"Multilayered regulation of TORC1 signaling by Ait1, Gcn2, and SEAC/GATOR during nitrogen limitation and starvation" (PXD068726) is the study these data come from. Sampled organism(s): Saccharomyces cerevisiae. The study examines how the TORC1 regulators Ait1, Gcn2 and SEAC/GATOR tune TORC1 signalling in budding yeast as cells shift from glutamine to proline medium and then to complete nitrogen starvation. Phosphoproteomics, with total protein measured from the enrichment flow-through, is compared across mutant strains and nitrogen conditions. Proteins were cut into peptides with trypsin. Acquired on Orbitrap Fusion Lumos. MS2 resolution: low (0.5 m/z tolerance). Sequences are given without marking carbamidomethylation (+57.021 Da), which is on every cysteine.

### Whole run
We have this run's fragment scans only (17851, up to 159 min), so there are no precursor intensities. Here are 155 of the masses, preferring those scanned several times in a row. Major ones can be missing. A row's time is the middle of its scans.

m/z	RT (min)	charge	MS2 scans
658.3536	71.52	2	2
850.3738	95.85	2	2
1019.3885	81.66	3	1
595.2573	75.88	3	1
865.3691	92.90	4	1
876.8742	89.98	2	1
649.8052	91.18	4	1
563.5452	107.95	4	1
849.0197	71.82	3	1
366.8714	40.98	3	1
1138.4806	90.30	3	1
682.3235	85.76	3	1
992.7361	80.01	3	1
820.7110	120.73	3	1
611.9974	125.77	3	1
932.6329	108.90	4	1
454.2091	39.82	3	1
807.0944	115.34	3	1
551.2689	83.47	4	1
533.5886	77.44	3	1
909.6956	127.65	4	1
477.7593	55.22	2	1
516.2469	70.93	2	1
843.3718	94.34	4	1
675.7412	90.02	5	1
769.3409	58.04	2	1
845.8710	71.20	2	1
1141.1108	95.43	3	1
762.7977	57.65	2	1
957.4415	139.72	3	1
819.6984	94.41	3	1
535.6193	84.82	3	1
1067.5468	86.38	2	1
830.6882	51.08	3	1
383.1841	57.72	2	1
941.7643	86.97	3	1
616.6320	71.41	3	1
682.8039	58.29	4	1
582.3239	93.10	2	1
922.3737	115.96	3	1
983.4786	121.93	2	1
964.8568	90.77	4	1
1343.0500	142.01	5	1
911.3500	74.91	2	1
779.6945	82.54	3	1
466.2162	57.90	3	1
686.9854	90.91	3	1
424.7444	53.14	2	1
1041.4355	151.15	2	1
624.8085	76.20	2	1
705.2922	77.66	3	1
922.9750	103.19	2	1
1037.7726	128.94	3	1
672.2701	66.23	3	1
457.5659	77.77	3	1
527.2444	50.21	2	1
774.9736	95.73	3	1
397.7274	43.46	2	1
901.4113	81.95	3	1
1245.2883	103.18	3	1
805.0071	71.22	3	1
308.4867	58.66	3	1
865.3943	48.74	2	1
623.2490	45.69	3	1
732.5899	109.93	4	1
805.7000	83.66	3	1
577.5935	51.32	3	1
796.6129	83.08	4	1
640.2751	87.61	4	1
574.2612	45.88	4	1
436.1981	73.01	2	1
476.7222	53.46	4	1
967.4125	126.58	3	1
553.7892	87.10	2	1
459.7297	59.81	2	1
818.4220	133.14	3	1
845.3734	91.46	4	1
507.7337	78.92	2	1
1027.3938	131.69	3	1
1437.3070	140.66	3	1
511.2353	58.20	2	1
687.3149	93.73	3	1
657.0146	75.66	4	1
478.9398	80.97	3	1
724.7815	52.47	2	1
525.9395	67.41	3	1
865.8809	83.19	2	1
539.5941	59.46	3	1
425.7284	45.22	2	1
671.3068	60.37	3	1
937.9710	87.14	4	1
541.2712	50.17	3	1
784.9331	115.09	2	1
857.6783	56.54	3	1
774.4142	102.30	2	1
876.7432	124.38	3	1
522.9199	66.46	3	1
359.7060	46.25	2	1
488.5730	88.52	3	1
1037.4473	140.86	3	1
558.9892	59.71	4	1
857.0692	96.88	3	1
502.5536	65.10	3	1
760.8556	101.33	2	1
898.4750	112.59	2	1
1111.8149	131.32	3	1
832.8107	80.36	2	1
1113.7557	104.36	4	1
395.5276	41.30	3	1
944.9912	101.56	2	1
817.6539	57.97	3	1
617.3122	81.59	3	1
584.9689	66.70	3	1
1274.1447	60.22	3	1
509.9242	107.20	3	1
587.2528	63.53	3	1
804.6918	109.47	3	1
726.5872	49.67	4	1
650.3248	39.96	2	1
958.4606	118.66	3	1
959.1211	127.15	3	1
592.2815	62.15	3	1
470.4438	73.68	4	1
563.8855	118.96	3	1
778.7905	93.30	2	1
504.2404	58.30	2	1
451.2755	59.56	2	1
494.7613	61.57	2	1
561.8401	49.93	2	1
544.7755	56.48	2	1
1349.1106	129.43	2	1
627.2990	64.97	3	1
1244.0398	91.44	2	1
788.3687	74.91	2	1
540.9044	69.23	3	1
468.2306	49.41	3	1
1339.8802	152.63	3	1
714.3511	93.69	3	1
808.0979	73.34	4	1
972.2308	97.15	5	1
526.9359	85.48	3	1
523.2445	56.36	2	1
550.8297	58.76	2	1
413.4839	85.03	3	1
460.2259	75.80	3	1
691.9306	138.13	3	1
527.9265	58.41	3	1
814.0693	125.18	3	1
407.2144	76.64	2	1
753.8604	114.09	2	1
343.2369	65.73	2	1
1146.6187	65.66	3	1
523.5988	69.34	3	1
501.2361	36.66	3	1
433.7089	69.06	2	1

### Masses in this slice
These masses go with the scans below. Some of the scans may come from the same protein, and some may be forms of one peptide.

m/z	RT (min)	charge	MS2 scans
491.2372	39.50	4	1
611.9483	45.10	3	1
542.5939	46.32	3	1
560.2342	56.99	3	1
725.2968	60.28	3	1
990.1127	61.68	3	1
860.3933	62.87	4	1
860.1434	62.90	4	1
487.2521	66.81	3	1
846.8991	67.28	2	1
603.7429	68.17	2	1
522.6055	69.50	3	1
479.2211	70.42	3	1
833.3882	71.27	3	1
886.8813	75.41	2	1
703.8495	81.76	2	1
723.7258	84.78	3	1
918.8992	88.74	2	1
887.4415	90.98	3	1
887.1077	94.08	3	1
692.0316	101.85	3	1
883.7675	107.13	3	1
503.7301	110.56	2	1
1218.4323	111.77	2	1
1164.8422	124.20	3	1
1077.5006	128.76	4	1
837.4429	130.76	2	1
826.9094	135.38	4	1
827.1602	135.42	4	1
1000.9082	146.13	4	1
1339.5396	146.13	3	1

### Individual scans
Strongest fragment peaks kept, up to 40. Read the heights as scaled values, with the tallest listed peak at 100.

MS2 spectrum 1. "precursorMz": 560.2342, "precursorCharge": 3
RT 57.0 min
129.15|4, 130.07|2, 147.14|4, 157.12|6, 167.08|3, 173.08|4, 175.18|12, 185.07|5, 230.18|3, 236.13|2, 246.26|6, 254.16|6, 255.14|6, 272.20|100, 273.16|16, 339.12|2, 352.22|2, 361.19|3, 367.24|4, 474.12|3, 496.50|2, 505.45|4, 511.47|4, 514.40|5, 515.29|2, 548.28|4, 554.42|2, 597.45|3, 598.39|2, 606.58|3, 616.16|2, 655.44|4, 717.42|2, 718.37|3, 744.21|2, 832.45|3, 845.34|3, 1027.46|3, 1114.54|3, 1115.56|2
Interpreted peaks: b2-H2O 167.08, y1 175.18, b2 185.07, y2 272.20, b4-H2O 367.24, y4 474.12, y9-H3PO4 2+ 548.28
Candidate sequences: {"PSSLTKT(ph)ES(ph)NSDPR": "15%", "PSS(ph)LT(ph)KTESNSDPR": "15%", "PSS(ph)LTKTES(ph)NSDPR": "15%", "PSSLTKTES(ph)NS(ph)DPR": "10%", "anything else": "45%"}
The peaks do not settle the modification site.
Protein: Polyamine transporter 4 (TPO4, Q12256), if the peptide is right

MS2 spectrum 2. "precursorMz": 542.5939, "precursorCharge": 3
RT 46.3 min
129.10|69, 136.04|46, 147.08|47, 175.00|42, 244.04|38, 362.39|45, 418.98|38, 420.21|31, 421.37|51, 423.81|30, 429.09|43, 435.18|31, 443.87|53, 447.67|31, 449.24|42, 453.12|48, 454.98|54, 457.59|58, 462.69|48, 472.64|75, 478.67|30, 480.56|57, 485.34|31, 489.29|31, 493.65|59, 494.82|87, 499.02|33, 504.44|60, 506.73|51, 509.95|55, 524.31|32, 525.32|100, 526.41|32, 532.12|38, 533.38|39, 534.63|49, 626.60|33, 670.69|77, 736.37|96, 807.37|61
Interpreted peaks: immonium Y 136.04, a2 147.08, y1 or b2 175.00, y9 2+ 472.64, b10 2+ 489.29, y12 2+ 626.60, y7 736.37, y8 807.37
Candidate sequences: {"SSISSGYHASSSQATR": "90%"}
Protein: Myosin-5 (MYO5, Q04439)

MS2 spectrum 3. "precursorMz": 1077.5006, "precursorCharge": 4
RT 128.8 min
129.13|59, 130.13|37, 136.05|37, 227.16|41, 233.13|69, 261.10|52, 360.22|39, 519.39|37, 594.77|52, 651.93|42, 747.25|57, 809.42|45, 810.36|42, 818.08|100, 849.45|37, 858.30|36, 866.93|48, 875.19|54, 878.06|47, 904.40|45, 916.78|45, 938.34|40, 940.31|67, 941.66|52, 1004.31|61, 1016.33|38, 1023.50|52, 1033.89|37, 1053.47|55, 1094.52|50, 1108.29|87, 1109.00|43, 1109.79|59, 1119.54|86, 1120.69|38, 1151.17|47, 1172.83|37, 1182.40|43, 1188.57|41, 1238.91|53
Interpreted peaks: y1-H2O 129.13, immonium Y 136.05, y6 747.25, y7 875.19, b16 2+ 938.34, b8 940.31, b9 1053.47, b19 2+ 1108.29, y9 1119.54, y9 13C 1120.69, b10 1182.40, y10-H3PO4 1188.57
Candidate sequences: {"SDKTDDYDIEIAPQRQEPLPYVPEGYS(ph)PFQQDDIEK via the M+1 peak": "60%", "SDKTDDYDIEIAPQRQEPLPYVPEGY(ph)SPFQQDDIEK via the M+1 peak": "25%", "anything else": "15%"}
The peaks do not settle the modification site.
Protein: Securin (PDS1, P40316)

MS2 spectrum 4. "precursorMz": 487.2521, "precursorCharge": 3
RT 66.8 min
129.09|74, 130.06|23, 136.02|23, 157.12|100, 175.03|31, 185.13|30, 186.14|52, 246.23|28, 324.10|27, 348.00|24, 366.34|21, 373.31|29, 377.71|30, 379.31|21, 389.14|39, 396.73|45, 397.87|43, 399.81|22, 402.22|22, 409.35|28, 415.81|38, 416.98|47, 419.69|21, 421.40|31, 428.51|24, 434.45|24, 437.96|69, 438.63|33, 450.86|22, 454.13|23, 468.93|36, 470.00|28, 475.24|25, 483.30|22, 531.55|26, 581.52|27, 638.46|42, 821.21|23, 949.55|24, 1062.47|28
Interpreted peaks: y1-H2O 129.09, a2 157.12, b2 185.13, y7-H2O 2+ 402.22, y8 2+ 475.24, a5 483.30, y9 2+ 531.55, y10 2+ 581.52, y11 2+ 638.46, y7 821.21, y8 949.55, y9 1062.47
Candidate sequences: {"ALNVLKEDDEADK": "90%"}
Protein: [NU+] prion formation protein 1 (NEW1, Q08972)

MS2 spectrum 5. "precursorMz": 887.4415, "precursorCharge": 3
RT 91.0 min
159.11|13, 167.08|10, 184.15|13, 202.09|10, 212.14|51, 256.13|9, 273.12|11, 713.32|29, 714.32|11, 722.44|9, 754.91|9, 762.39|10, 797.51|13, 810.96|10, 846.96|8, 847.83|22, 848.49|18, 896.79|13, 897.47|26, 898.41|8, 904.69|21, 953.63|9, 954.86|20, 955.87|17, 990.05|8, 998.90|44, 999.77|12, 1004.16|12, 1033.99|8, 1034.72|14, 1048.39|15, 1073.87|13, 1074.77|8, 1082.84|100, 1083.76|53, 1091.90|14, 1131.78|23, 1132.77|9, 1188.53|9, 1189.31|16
Interpreted peaks: a2 159.11, a3 256.13, y7 713.32, y7 13C 714.32, y21 3+ or y22-H3PO4 3+ 722.44, b16-H3PO4 2+ or y22 3+ 754.91, y16-H3PO4 2+ 797.51, y15 2+ 810.96, y17 2+ 896.79, y9 897.47, y9 13C 898.41, y18-H3PO4 2+ 904.69, y18 2+ 953.63, y20-H3PO4 2+ 998.90, y19 2+ 1004.16, y21-H3PO4 2+ 1033.99, y21 2+ or y22-H3PO4 2+ 1082.84, y22 2+ 1131.78, y23 2+ 1188.53
Candidate sequences: {"SVPNPASTLTASQS(ph)NARPSPPTAATR via the M+1 peak": "35%", "SVPNPASTLTAS(ph)QSNARPSPPTAATR via the M+1 peak": "35%", "SVPNPASTLTASQSNARPS(ph)PPTAATR via the M+1 peak": "15%", "anything else": "15%"}
The peaks do not settle the modification site.
Protein: Myosin-5 (MYO5, Q04439)

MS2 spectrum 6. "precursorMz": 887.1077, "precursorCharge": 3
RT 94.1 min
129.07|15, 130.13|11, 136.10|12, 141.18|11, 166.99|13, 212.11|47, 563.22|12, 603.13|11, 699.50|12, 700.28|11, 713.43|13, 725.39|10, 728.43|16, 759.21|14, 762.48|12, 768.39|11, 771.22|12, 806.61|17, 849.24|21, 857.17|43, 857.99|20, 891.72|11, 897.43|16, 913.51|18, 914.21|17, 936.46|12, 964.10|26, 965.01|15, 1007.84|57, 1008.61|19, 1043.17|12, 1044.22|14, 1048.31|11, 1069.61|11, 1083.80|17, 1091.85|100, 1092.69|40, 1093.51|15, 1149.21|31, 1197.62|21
Interpreted peaks: y7 713.43, y22 3+ 728.43, b15 2+ 768.39, y15 2+ 771.22, y16 2+ 806.61, y17 2+ 857.17, y9 897.43, y18 2+ 913.51, y19 2+ 964.10, y20 2+ 1007.84, y21 2+ 1043.17, b10 1048.31, y22 2+ 1091.85
Candidate sequences: {"S(ph)VPNPASTLTASQSNARPSPPTAATR": "90%"}
Protein: Myosin-5 (MYO5, Q04439)

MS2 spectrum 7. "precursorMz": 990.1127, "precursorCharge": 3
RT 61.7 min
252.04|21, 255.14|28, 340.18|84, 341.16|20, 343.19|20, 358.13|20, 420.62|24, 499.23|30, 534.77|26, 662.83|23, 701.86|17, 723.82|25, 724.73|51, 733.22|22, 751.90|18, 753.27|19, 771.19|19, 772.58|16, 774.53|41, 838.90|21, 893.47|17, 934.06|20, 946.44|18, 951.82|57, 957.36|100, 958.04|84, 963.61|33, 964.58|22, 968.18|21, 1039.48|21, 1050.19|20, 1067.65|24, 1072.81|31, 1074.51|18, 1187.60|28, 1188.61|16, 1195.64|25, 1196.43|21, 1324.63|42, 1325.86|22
Interpreted peaks: y2-NH3 255.14, b4-H2O 340.18, y3 343.19, b4 358.13, b9-H3PO4 2+ 420.62, y5 499.23, y12 2+ 662.83, b14-H3PO4 2+ 723.82, y19 3+ 733.22, b8-H2O 753.27, b8 771.19, y17 2+ 951.82, precursor-H3PO4 3+ 957.36, y19-H3PO4 2+ 1050.19, b11-H3PO4 1067.65, y10 1072.81, y11 1187.60, y11 13C 1188.61, b12-H3PO4 1195.64, y12 1324.63
Candidate sequences: {"RGGSPSNDS(ph)QVQHNVHDDQCAVGVAPR via the M+1 peak": "75%", "RGGS(ph)PSNDSQVQHNVHDDQCAVGVAPR via the M+1 peak": "10%", "RGGSPS(ph)NDSQVQHNVHDDQCAVGVAPR via the M+1 peak": "10%"}
The peaks do not settle the modification site.
Protein: Transcriptional regulatory protein UME6 (UME6, P39001)

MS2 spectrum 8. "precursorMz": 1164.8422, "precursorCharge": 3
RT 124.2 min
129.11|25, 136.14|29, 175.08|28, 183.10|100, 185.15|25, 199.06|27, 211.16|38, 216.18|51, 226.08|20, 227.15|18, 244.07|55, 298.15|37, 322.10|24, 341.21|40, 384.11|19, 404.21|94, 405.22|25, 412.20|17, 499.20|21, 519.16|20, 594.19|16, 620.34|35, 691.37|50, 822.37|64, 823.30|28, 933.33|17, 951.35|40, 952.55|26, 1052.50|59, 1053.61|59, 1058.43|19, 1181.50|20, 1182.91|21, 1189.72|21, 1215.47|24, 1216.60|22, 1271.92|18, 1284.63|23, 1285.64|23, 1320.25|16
Interpreted peaks: immonium Y 136.14, y1 175.08, a2 216.18, b2-H2O 226.08, b2 244.07, b3 341.21, y4 404.21, y4 13C 405.22, y5 519.16, y6 620.34, y7 691.37, y8 822.37, y8 13C 823.30, y9-H2O 933.33, y9 951.35, y9 13C 952.55, y10 1052.50, y19-H3PO4 2+ 1053.61, y11 1215.47, y11 13C 1216.60, b22 2+ 1271.92, y12-H3PO4 1284.63, y12-H3PO4 13C 1285.64
Candidate sequences: {"NEPISNSLYSAIKDNEDGYS(ph)YTEMATDASAR": "50%", "NEPISNSLYS(ph)AIKDNEDGYSYTEMATDASAR": "15%", "NEPISNS(ph)LYSAIKDNEDGYSYTEMATDASAR": "15%", "NEPIS(ph)NSLYSAIKDNEDGYSYTEMATDASAR": "10%", "anything else": "10%"}
The peaks do not settle the modification site.
Protein: Polyamine transporter 4 (TPO4, Q12256)

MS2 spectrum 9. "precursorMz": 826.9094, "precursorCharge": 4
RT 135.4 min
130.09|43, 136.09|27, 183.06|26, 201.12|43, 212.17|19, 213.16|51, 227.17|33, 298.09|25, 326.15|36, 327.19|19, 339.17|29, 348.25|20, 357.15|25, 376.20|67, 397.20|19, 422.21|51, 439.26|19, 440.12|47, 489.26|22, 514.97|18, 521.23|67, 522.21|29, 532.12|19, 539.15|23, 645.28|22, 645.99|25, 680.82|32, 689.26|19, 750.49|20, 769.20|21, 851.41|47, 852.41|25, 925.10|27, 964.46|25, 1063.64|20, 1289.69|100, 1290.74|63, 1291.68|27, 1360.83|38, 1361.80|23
Interpreted peaks: y1-NH3 130.09, immonium Y 136.09, a2 201.12, b3-H2O 339.17, b3 357.15, y6 2+ 376.20, b4-H2O 440.12, y4 521.23, y4 13C 522.21, y12 2+ 680.82, y6 750.49, y7 851.41, y7 13C 852.41, y16 2+ 925.10, y8 964.46, y9 1063.64, y11 1289.69, y11 13C 1290.74, y12 1360.83, y12 13C 1361.80
Candidate sequences: {"EVQTVTWTLCGT(ph)PDYIAPEVITTKPYNK": "55%", "EVQTVTWT(ph)LCGTPDYIAPEVITTKPYNK": "15%", "EVQTVT(ph)WTLCGTPDYIAPEVITTKPYNK": "10%", "EVQT(ph)VTWTLCGTPDYIAPEVITTKPYNK": "5%"}
The peaks do not settle the modification site.
Protein: cAMP-dependent protein kinase type 2 (TPK2, P06245)

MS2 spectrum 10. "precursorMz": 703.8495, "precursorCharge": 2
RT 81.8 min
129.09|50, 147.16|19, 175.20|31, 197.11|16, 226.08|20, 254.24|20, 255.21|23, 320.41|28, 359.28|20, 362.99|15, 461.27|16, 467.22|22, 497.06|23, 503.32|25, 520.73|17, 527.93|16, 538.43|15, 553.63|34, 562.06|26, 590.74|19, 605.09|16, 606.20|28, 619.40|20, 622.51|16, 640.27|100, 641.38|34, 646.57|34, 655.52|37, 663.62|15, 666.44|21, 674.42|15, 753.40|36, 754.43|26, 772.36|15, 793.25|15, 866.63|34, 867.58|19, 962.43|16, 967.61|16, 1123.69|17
Interpreted peaks: y1 175.20, b3-H3PO4 255.21, y4 503.32, y9 2+ 527.93, y11-H3PO4 2+ 619.40, y5 640.27, y5 13C 641.38, y6 753.40, y7 866.63, y7 13C 867.58, y8 967.61, y10-H3PO4 1123.69
Candidate sequences: {"ANS(ph)STLIHQLSR": "75%", "ANSS(ph)TLIHQLSR": "20%"}
The peaks do not settle the modification site.
Protein: Increasing suppression factor 1 (ISF1, P32488)

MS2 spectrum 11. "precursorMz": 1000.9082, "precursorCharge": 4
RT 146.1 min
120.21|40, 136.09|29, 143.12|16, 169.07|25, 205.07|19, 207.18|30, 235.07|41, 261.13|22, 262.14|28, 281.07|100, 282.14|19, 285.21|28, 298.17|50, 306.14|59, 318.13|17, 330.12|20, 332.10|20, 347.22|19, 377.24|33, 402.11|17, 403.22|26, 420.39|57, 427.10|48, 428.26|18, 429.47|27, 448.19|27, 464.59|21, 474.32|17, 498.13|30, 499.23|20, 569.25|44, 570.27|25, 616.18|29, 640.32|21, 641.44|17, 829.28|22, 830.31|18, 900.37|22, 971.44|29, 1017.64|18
Interpreted peaks: immonium F 120.21, immonium Y 136.09, a2 207.18, b2 235.07, y2 281.07, b3 306.14, b4 377.24, b5 448.19, b7 616.18
Candidate sequences: {"YAAAAPAATSAASGDAAPAEEAAAEEEEES(ph)DDDMGFGLFD": "30%", "YAAAAPAATSAAS(ph)GDAAPAEEAAAEEEEESDDDMGFGLFD": "15%", "YAAAAPAATS(ph)AASGDAAPAEEAAAEEEEESDDDMGFGLFD": "10%", "anything else": "45%"}
The peaks do not settle the modification site.
Protein: Large ribosomal subunit protein uL10 (RPP0, P05317), if the peptide is right

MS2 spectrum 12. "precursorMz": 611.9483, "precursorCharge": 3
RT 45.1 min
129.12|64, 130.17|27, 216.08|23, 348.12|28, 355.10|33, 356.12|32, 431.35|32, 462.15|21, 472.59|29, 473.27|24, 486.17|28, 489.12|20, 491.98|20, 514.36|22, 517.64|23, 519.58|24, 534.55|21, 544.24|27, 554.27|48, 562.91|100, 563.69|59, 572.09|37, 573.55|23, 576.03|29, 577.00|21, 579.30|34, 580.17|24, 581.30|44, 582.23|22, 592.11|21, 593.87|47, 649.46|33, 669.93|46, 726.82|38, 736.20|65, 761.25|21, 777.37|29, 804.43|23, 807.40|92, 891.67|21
Interpreted peaks: b2 216.08, y9 2+ 472.59, b9 2+ 514.36, b11-H3PO4 2+ or y5-H2O 544.24, y10 2+ 554.27, b6-H3PO4 572.09, precursor-H3PO4 3+ 579.30, y6 649.46, b6 669.93, y7 736.20, y16-H3PO4 2+ 804.43, y8 807.40
Candidate sequences: {"KSSIS(ph)SGYHASSSQATR": "35%", "KSSISS(ph)GYHASSSQATR": "30%", "KSS(ph)ISSGYHASSSQATR": "25%"}
The peaks do not settle the modification site.
Protein: Myosin-5 (MYO5, Q04439)

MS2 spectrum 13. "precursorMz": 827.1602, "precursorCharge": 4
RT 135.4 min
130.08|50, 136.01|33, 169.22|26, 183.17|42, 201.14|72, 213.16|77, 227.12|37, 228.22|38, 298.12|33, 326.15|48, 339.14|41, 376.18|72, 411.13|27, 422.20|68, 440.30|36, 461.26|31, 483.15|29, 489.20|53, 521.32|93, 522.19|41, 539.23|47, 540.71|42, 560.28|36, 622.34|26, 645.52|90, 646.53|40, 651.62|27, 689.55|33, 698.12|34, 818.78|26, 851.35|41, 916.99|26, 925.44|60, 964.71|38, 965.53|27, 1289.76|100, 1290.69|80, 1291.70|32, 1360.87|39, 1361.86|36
Interpreted peaks: immonium Y 136.01, a2 201.14, b4-H2O 440.30, y8 2+ 483.15, y4 521.32, y4 13C 522.19, y11 2+ 645.52, y14 2+ 818.78, y7 851.35, y16 2+ 925.44, y8 964.71, y8 13C 965.53, y11 1289.76, y11 13C 1290.69, y12 1360.87, y12 13C 1361.86
Candidate sequences: {"EVQTVTWTLCGT(ph)PDYIAPEVITTKPYNK via the M+1 peak": "45%", "EVQT(ph)VTWTLCGTPDYIAPEVITTKPYNK via the M+1 peak": "15%", "EVQTVTWT(ph)LCGTPDYIAPEVITTKPYNK via the M+1 peak": "15%", "EVQTVT(ph)WTLCGTPDYIAPEVITTKPYNK via the M+1 peak": "10%"}
The peaks do not settle the modification site.
Protein: cAMP-dependent protein kinase type 2 (TPK2, P06245)

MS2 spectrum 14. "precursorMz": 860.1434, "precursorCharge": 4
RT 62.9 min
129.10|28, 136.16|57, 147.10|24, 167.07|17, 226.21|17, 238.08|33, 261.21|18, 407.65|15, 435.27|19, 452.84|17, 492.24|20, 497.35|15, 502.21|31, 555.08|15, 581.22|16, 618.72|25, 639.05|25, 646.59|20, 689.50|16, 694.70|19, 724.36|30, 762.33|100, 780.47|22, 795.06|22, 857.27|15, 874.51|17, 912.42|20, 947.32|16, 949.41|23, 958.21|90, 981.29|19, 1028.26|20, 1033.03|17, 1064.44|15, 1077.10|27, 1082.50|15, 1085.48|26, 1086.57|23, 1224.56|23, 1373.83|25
Interpreted peaks: y1-H2O 129.10, y1 147.10, b8-H3PO4 2+ 407.65, y4 502.21, y11 2+ or y18 3+ 639.05, y21 3+ 724.36, b15 2+ or b16-H3PO4 2+ 762.33, b8 912.42, y8 947.32, y18 2+ 958.21, b9-H2O 981.29, y20-H2O 2+ 1028.26, b10-H2O 1082.50, y21 2+ 1085.48, y12 1373.83
Candidate sequences: {"KSSETS(ph)PDSTPAPSAPASTNAPTNNKETSPEEK": "45%", "KSS(ph)ETSPDSTPAPSAPASTNAPTNNKETSPEEK": "15%", "KS(ph)SETSPDSTPAPSAPASTNAPTNNKETSPEEK": "15%", "KSSET(ph)SPDSTPAPSAPASTNAPTNNKETSPEEK": "10%", "anything else": "15%"}
The peaks do not settle the modification site.
Protein: Eukaryotic translation initiation factor 2A (YGR054W, P53235)

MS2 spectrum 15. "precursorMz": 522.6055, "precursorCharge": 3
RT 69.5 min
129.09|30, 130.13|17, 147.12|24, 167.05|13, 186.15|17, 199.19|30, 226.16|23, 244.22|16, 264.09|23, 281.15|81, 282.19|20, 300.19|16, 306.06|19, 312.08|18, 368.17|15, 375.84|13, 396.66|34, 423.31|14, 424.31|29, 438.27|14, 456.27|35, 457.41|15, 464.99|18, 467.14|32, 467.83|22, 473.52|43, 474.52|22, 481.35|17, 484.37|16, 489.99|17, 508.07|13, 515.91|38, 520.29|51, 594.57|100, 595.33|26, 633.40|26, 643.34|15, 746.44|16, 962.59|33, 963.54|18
Interpreted peaks: y1-H2O 129.09, y1 147.12, b2-H3PO4 167.05, y2-H2O 226.16, y2 244.22, b3-H3PO4 281.15, y11 3+ 396.66, y13 3+ or b9-H3PO4 2+ 467.14, precursor-H3PO4 3+ 489.99, b10-H3PO4 2+ 515.91, y11 2+ 594.57, y9 962.59, y9 13C 963.54
Candidate sequences: {"S(ph)PNPQSLARPPPPK": "99%"}
Protein: CTD kinase subunit alpha (CTK1, Q03957)

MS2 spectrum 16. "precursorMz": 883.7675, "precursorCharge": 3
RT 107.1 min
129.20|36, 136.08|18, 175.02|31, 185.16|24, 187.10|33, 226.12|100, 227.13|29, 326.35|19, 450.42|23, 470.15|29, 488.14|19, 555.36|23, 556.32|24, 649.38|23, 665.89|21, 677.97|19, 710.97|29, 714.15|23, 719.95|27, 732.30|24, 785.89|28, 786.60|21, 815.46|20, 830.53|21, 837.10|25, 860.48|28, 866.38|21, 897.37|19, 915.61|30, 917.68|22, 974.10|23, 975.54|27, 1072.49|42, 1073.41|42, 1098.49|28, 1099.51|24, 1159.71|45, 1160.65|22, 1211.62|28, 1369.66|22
Interpreted peaks: y1 175.02, b2 187.10, b3-H2O 226.12, b5-H2O 470.15, b5 488.14, y7 860.48, y9 1072.49, y10 1159.71, y10 13C 1160.65, y12 1369.66
Candidate sequences: {"VSGEDVIIGKTT(ph)PISPDEEELGQR": "70%", "VSGEDVIIGKTTPIS(ph)PDEEELGQR": "10%", "VSGEDVIIGKT(ph)TPISPDEEELGQR": "5%"}
The peaks do not settle the modification site.
Protein: DNA-directed RNA polymerase II subunit RPB2 (RPB2, P08518)

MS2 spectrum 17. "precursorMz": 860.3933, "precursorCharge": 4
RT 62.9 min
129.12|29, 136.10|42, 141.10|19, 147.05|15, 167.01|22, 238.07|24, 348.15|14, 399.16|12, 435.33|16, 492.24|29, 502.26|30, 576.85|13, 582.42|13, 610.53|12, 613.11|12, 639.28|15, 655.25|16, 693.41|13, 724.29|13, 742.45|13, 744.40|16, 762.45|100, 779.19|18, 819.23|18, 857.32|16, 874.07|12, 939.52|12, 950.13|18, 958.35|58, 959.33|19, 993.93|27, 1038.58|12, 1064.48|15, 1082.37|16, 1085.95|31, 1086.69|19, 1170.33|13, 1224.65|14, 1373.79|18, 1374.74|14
Interpreted peaks: y1-H2O 129.12, y1 147.05, b7 2+ 399.16, y4 502.26, b5 613.11, y18 3+ or y11 2+ 639.28, y21 3+ 724.29, b15 2+ 762.45, b7-H2O 779.19, y7 819.23, y16 2+ 874.07, y18 2+ 958.35, y19 2+ 993.93, b10-H2O 1082.37, y21 2+ 1085.95, y12 1373.79
Candidate sequences: {"KSS(ph)ETSPDSTPAPSAPASTNAPTNNKETSPEEK via the M+1 peak": "20%", "KS(ph)SETSPDSTPAPSAPASTNAPTNNKETSPEEK via the M+1 peak": "15%", "KS(ph)SETSPDSTPAPSAPASTNAPTNN(deam)KETSPEEK": "15%", "KS(ph)SETSPDSTPAPSAPASTNAPTN(deam)NKETSPEEK": "15%", "anything else": "35%"}
Protein: Eukaryotic translation initiation factor 2A (YGR054W, P53235), if the peptide is right

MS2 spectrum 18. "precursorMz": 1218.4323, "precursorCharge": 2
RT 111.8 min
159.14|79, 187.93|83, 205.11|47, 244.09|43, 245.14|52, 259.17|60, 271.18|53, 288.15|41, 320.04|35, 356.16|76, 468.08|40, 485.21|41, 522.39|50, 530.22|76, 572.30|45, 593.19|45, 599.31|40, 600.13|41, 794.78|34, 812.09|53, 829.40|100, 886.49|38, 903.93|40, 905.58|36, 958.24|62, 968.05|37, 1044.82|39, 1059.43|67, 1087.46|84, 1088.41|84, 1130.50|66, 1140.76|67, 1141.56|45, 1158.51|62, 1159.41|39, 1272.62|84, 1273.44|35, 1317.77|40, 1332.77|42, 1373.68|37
Interpreted peaks: immonium W 159.14, y1 205.11, b2-NH3 271.18, b2 288.15, y2 320.04, b4 530.22, b5-H3PO4 599.31, b6 812.09, b7-H3PO4 829.40, b8-H3PO4 958.24, b9-H3PO4 1087.46, b10-H3PO4 1158.51, b10-H3PO4 13C 1159.41, b11-H3PO4 1272.62, b11-H3PO4 13C 1273.44
Candidate sequences: {"MRLES(ph)DDEEANEDEEEDDW": "99%"}
Protein: Myosin-5 (MYO5, Q04439)

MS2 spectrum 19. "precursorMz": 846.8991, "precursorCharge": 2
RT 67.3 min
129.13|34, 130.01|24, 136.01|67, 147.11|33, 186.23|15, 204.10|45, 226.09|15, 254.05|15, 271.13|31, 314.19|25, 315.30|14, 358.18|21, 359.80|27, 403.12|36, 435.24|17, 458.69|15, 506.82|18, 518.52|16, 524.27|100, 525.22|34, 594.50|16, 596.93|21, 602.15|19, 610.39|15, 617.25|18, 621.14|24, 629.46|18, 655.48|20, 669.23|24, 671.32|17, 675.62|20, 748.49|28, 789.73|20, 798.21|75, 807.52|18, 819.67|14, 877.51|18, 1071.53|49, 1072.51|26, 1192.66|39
Interpreted peaks: y1-H2O 129.13, immonium Y 136.01, y1 147.11, y2 204.10, b2-NH3 254.05, b2 271.13, y3-H2O 314.19, b3 358.18, b7-H3PO4 2+ 359.80, y4 403.12, b9 2+ 506.82, b5-H3PO4 524.27, b5-H3PO4 13C 525.22, b11-H3PO4 2+ 596.93, precursor-H3PO4 2+ 798.21, y8 877.51, y10 1071.53, y10 13C 1072.51, b11-H3PO4 1192.66
Candidate sequences: {"NRSPS(ph)PPPVYDAQGK": "90%", "NRS(ph)PSPPPVYDAQGK": "10%"}
The peaks do not settle the modification site.
Protein: Branchpoint-bridging protein (MSL5, Q12186)

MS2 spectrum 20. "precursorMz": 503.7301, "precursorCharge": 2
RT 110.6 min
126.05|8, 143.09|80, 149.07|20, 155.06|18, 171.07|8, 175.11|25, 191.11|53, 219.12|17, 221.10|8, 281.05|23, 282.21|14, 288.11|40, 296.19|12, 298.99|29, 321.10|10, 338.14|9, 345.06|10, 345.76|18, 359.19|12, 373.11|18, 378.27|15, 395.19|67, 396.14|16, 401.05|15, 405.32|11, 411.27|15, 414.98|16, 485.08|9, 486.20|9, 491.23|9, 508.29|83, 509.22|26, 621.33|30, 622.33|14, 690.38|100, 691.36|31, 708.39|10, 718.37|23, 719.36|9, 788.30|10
Interpreted peaks: y1 175.11, a2 191.11, b2 219.12, b3-H3PO4 288.11, y2-NH3 321.10, y2 338.14, y6-H3PO4 2+ 345.76, y3 395.19, y3 13C 396.14, y7-H3PO4 2+ 411.27, y4-NH3 491.23, y4 508.29, y4 13C 509.22, y5 621.33, y5 13C 622.33, y6-H3PO4 690.38, y6-H3PO4 13C 691.36, y6 788.30
Candidate sequences: {"SMS(ph)LLGYR": "98%"}
Protein: Myosin-5 (MYO5, Q04439) (or a close relative)

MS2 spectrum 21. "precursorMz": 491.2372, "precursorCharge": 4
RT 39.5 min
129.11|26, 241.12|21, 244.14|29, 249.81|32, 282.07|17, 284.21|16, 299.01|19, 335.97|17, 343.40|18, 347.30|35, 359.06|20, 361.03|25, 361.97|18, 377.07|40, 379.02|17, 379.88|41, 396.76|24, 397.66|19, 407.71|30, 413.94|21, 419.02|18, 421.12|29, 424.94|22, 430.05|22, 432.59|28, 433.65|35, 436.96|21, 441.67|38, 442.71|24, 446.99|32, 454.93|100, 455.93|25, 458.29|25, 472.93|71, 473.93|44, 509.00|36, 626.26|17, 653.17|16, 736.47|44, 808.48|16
Interpreted peaks: b2 2+ 129.11, y3 347.30, b11-H3PO4 3+ 377.07, y4-NH3 458.29, y9 2+ 472.93, y12 2+ 626.26, y7 736.47, b15 2+ 808.48
Candidate sequences: {"KKSSIS(ph)SGYHASSSQATR": "30%", "KKSS(ph)ISSGYHASSSQATR": "25%", "KKS(ph)SISSGYHASSSQATR": "20%", "KKSSISS(ph)GYHASSSQATR": "10%", "anything else": "15%"}
The peaks do not settle the modification site.
Protein: Myosin-5 (MYO5, Q04439)

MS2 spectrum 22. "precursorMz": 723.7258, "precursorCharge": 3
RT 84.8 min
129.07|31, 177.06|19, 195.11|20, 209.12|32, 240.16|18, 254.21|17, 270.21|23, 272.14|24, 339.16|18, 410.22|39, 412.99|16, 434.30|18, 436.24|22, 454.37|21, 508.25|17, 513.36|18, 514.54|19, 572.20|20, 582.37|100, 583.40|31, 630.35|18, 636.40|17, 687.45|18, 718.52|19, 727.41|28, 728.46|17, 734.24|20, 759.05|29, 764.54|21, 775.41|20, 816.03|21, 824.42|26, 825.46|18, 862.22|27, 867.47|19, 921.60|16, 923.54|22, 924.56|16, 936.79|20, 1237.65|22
Interpreted peaks: a1 or y1-H2O 129.07, b5-H3PO4 2+ 254.21, b2 270.21, b3-H3PO4 339.16, b4-H3PO4 410.22, b4 508.25, y5 582.37, y5 13C 583.40, b6-H3PO4 636.40, y12 2+ 718.52, b6 734.24, b7 862.22, y15 2+ 867.47, y8 923.54, y8 13C 924.56
Candidate sequences: {"RLS(ph)APEQQQQLEVPPLKK": "90%"}
Protein: Transcriptional regulatory protein UME6 (UME6, P39001)

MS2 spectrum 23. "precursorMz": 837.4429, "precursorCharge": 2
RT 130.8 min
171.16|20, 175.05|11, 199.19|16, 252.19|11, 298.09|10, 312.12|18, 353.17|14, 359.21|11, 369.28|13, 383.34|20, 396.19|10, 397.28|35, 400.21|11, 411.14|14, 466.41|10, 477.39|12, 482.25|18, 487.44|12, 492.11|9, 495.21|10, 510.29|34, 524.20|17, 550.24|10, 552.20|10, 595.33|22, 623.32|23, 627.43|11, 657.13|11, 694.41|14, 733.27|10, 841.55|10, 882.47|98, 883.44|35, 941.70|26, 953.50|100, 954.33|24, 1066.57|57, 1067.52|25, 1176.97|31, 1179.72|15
Interpreted peaks: a2 171.16, y1 175.05, b2 199.19, b4-H3PO4 397.28, y3 400.21, y9 2+ 477.39, b4 495.21, b5-H3PO4 510.29, b6-H3PO4 623.32, b7-H3PO4 694.41, y8 882.47, y8 13C 883.44, y9 953.50, y9 13C 954.33, y10 1066.57, y10 13C 1067.52, y11 1179.72
Candidate sequences: {"VVS(ph)ELIAPANLSPQR": "99%"}
Protein: Serine/threonine-protein kinase PRR1 (PRR1, P28708)

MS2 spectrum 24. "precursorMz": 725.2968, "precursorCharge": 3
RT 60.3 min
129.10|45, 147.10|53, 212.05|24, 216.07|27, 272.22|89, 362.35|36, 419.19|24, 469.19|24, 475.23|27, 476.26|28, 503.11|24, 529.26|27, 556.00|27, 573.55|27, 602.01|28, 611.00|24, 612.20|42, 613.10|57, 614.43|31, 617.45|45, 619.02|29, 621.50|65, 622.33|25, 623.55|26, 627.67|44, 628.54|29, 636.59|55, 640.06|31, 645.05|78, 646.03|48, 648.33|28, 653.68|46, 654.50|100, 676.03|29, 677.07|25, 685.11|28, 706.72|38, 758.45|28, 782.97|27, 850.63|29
Interpreted peaks: y1-H2O 129.10, y1 147.10, y2-H2O 216.07, y4 362.35, y5 475.23, y6 or b6-H3PO4 612.20, y11 2+ 617.45, b15 2+ 850.63
Candidate sequences: {"SS(ph)SNS(ph)SSSGHQNEIHIGASK": "10%", "SS(ph)SNSS(ph)SSGHQNEIHIGASK": "5%", "SSSNS(ph)S(ph)SSGHQNEIHIGASK": "5%", "SSS(ph)NS(ph)SSSGHQNEIHIGASK": "5%", "anything else": "75%"}
The peaks do not settle the modification site.
Protein: Sorting nexin-41 (SNX41, Q04053), if the peptide is right

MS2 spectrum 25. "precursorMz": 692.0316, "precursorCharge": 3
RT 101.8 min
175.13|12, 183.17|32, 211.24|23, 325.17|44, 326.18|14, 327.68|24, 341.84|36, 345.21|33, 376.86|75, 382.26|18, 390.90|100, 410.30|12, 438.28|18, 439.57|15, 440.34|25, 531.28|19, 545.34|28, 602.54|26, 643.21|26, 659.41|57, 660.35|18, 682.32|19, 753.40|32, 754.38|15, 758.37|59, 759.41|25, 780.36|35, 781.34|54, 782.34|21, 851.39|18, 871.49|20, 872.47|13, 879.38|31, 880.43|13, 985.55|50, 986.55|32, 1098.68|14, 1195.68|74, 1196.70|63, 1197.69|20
Interpreted peaks: y1 175.13, b6-H3PO4 2+ 341.84, y3 345.21, b4-H3PO4 382.26, b6 2+ 390.90, y5 531.28, b9 2+ or b5-H3PO4 545.34, b10 2+ 602.54, b5 643.21, b6-H3PO4 682.32, y7 758.37, y7 13C 759.41, b6 780.36, b7-H3PO4 781.34, b7-H3PO4 13C 782.34, a7 851.39, y8 871.49, y8 13C 872.47, b7 879.38, b7 13C 880.43, y9 985.55, y9 13C 986.55, y10 1098.68, y11 1195.68, y11 13C 1196.70
Candidate sequences: {"RGS(ph)VYHVPLNIVQADAVR": "99%"}
Protein: Myosin-5 (MYO5, Q04439)

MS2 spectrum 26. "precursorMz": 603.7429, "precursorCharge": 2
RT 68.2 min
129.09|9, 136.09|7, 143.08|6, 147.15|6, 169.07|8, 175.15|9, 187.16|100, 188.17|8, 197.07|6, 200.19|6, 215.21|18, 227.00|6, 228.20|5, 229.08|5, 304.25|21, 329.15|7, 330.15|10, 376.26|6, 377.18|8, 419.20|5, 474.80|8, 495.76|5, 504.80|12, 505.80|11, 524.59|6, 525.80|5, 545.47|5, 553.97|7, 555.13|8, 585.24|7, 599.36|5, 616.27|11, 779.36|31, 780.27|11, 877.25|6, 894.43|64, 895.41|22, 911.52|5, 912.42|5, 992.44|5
Interpreted peaks: immonium Y 136.09, y1 175.15, a2 187.16, b2-H2O 197.07, b2 215.21, y2 304.25, b3 330.15, y3 419.20, y5-H3PO4 616.27, y6-H3PO4 779.36, y6-H3PO4 13C 780.27, y6 877.25, y7-H3PO4 894.43, y7-H3PO4 13C 895.41, y7 992.44
Candidate sequences: {"TLDYS(ph)QDER": "99%"}
Protein: Suppressor of glycerol defect protein 1 (SGD1, Q06132)

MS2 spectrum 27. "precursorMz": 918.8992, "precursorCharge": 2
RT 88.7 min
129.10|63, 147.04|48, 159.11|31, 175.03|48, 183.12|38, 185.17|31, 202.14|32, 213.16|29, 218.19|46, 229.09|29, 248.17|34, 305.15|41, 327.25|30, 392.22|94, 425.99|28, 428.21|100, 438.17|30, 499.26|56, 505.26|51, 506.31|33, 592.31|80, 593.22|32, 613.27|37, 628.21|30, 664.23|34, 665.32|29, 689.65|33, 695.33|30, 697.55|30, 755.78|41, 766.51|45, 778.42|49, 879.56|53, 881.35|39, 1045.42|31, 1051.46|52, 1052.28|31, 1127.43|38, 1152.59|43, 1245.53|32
Interpreted peaks: y1-H2O 129.10, y1 147.04, b2-H3PO4 185.17, y2 248.17, y3 305.15, y4 392.22, y5 505.26, y6 592.31, y6 13C 593.22, y8 778.42, y9 879.56, y11 1051.46, y11 13C 1052.28, y12 1152.59, b12 1245.53
Candidate sequences: {"S(ph)DIDSSTGDTSVSISGTK": "50%", "SDIDS(ph)STGDTSVSISGTK": "35%", "SDIDSS(ph)TGDTSVSISGTK": "10%"}
The peaks do not settle the modification site.
Protein: GTP-binding protein RHO4 (RHO4, Q00246)

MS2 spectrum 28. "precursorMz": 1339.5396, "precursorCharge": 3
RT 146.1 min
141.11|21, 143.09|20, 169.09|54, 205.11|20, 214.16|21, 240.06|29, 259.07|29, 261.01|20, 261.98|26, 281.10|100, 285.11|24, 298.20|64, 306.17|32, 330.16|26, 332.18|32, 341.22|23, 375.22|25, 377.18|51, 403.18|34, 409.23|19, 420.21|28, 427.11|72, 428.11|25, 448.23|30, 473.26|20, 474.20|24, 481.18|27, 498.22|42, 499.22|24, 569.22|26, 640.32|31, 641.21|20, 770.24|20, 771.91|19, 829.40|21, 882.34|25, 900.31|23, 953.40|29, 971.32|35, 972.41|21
Interpreted peaks: y2 281.10, b3 306.17, b4 377.18, a5 420.21, b5 448.23, b9-H2O 770.24
Candidate sequences: {"YAAAAPAATSAASGDAAPAEEAAAEEEEES(ph)DDDM(ox)GFGLFD": "30%", "YAAAAPAATSAAS(ph)GDAAPAEEAAAEEEEESDDDM(ox)GFGLFD": "10%", "YAAAAPAATS(ph)AASGDAAPAEEAAAEEEEESDDDM(ox)GFGLFD": "10%", "YAAAAPAAT(ph)SAASGDAAPAEEAAAEEEEESDDDM(ox)GFGLFD": "10%", "anything else": "40%"}
The peaks do not settle the modification site.
Protein: Large ribosomal subunit protein uL10 (RPP0, P05317), if the peptide is right

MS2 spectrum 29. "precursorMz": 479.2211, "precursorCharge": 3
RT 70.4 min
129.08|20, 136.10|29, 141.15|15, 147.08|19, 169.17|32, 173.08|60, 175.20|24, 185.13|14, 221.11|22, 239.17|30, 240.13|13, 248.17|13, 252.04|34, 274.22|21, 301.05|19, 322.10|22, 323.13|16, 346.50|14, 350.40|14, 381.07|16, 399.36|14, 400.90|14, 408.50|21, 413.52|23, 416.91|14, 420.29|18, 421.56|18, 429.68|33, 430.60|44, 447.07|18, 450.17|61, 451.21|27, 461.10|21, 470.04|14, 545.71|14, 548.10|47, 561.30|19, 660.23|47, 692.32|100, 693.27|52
Interpreted peaks: y1 175.20, b2-H2O 221.11, b2 239.17, b5-H3PO4 2+ 274.22, b3-H3PO4 322.10, b3 or y3-NH3 420.29, b7 2+ 421.56, b4-H3PO4 450.17, b4 548.10, y6 692.32, y6 13C 693.27
Candidate sequences: {"THT(ph)QPVPASFDR": "65%", "T(ph)HTQPVPASFDR": "15%", "anything else": "20%"}
The peaks do not settle the modification site.
Protein: Polyamine transporter 4 (TPO4, Q12256), if the peptide is right

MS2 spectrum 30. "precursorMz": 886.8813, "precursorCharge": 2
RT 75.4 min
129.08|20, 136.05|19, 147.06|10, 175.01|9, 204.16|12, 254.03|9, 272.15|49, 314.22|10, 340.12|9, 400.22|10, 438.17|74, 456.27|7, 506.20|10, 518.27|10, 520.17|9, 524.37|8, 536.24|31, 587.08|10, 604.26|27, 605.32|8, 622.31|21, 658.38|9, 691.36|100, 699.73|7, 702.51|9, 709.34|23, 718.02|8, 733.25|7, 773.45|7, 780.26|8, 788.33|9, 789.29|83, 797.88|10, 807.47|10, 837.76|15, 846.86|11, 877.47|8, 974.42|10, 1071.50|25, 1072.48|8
Compared with scan 19, this peptide measures about 79.96 Da heavier. The peaks in common include scan 19's y1, y2, y8 and y10. Moved by the same mass: that scan's b3 to 438.17.
Interpreted peaks: y1-H2O 129.08, immonium Y 136.05, y1 147.06, y2 204.16, b2-NH3 254.03, y3-H2O 314.22, b3-H3PO4 340.12, b3 438.17, y5 or b4-NH3 518.27, y10 2+ 536.24, b5-H3PO4 604.26, b5-H3PO4 13C 605.32, y7 780.26, precursor-H3PO4 2+ 837.76, y8 877.47, y9 974.42, y10 1071.50, y10 13C 1072.48
Candidate sequences: {"NRS(ph)PS(ph)PPPVYDAQGK": "99%"}
Protein: Branchpoint-bridging protein (MSL5, Q12186)

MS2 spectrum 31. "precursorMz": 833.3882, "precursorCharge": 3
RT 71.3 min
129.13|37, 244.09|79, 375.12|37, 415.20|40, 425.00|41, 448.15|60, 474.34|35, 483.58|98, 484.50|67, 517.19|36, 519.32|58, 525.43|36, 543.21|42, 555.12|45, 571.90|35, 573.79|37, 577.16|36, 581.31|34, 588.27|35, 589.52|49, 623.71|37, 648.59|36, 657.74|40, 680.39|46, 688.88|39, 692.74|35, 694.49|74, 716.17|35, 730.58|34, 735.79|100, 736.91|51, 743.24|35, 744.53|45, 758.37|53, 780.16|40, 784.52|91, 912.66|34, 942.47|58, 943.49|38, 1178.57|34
Interpreted peaks: a1 or y1-H2O 129.13, y2 244.09, b8 2+ 448.15, b4 474.34, b10 2+ or b16-H3PO4 3+ 519.32, y5 543.21, b5 588.27, b12-H3PO4 2+ 589.52, b14-H3PO4 2+ 694.49, b14 2+ or y22 3+ 743.24, y7 or b7 758.37, y9 942.47, y9 13C 943.49
Candidate sequences: {"RDSDNAVHAAAS(ph)PLAPSNTPSDPK": "85%", "RDSDNAVHAAASPLAPSNT(ph)PSDPK": "10%"}
The peaks do not settle the modification site.
Protein: Transcriptional regulatory protein UME6 (UME6, P39001)

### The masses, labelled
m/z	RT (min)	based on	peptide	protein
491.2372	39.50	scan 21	KKSSIS(ph)SGYHASSSQATR (site uncertain)	MYO5
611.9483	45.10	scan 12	KSSIS(ph)SGYHASSSQATR (site uncertain)	MYO5
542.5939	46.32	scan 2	SSISSGYHASSSQATR	MYO5
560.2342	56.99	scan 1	PSSLTKT(ph)ES(ph)NSDPR (only a guess)	TPO4, if the peptide is right
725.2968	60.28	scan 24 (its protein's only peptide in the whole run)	SS(ph)SNS(ph)SSSGHQNEIHIGASK (only a guess)	SNX41, if the peptide is right (rests on one peptide)
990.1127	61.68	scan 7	RGGSPSNDS(ph)QVQHNVHDDQCAVGVAPR via the M+1 peak (site uncertain)	UME6
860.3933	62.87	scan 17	KSS(ph)ETSPDSTPAPSAPASTNAPTNNKETSPEEK via the M+1 peak (only a guess)	YGR054W, if the peptide is right
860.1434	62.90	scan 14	KSSETS(ph)PDSTPAPSAPASTNAPTNNKETSPEEK (site uncertain)	YGR054W
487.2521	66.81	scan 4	ALNVLKEDDEADK	NEW1
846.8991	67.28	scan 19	NRSPS(ph)PPPVYDAQGK (site uncertain)	MSL5
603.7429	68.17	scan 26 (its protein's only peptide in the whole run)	TLDYS(ph)QDER	SGD1 (rests on one peptide)
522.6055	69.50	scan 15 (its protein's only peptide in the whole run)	S(ph)PNPQSLARPPPPK	CTK1 (rests on one peptide)
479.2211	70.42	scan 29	THT(ph)QPVPASFDR (uncertain)	TPO4, if the peptide is right
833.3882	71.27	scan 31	RDSDNAVHAAAS(ph)PLAPSNTPSDPK (site uncertain)	UME6
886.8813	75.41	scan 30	NRS(ph)PS(ph)PPPVYDAQGK	MSL5
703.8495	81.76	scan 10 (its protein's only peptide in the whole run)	ANS(ph)STLIHQLSR (site uncertain)	ISF1 (rests on one peptide)
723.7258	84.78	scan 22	RLS(ph)APEQQQQLEVPPLKK	UME6
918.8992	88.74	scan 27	S(ph)DIDSSTGDTSVSISGTK (site uncertain)	RHO4
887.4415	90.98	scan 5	SVPNPASTLTASQS(ph)NARPSPPTAATR via the M+1 peak (site uncertain)	MYO5
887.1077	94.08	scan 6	S(ph)VPNPASTLTASQSNARPSPPTAATR	MYO5
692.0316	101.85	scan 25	RGS(ph)VYHVPLNIVQADAVR	MYO5
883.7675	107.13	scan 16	VSGEDVIIGKTT(ph)PISPDEEELGQR (site uncertain)	RPB2
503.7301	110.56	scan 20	SMS(ph)LLGYR	MYO5 (or a close relative)
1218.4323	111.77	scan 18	MRLES(ph)DDEEANEDEEEDDW	MYO5
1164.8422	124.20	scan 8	NEPISNSLYSAIKDNEDGYS(ph)YTEMATDASAR (site uncertain)	TPO4
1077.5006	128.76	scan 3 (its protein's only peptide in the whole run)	SDKTDDYDIEIAPQRQEPLPYVPEGYS(ph)PFQQDDIEK via the M+1 peak (site uncertain)	PDS1 (rests on one peptide)
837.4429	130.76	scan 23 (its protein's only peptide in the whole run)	VVS(ph)ELIAPANLSPQR	PRR1 (rests on one peptide)
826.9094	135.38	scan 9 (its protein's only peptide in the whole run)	EVQTVTWTLCGT(ph)PDYIAPEVITTKPYNK (site uncertain)	TPK2 (rests on one peptide)
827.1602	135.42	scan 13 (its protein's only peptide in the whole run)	EVQTVTWTLCGT(ph)PDYIAPEVITTKPYNK via the M+1 peak (site uncertain)	TPK2 (rests on one peptide)
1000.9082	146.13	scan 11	YAAAAPAATSAASGDAAPAEEAAAEEEEES(ph)DDDMGFGLFD (only a guess)	RPP0, if the peptide is right
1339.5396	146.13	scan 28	YAAAAPAATSAASGDAAPAEEAAAEEEEES(ph)DDDM(ox)GFGLFD (only a guess)	RPP0, if the peptide is right

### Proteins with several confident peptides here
- Scans 2, 5, 6, 12, 18, 20, 21 and 25: 7 peptides of Myosin-5 (MYO5, Q04439). These scans cover residues 355-372, 775-782, 971-988, 1027-1052 and 1201-1219 of its 1219 residues. 1 of the peptides could also come from a close relative.
- Scans 7, 22 and 31: 3 peptides of Transcriptional regulatory protein UME6 (UME6, P39001). These scans cover residues 139-162, 313-339 and 643-660 of its 836 residues.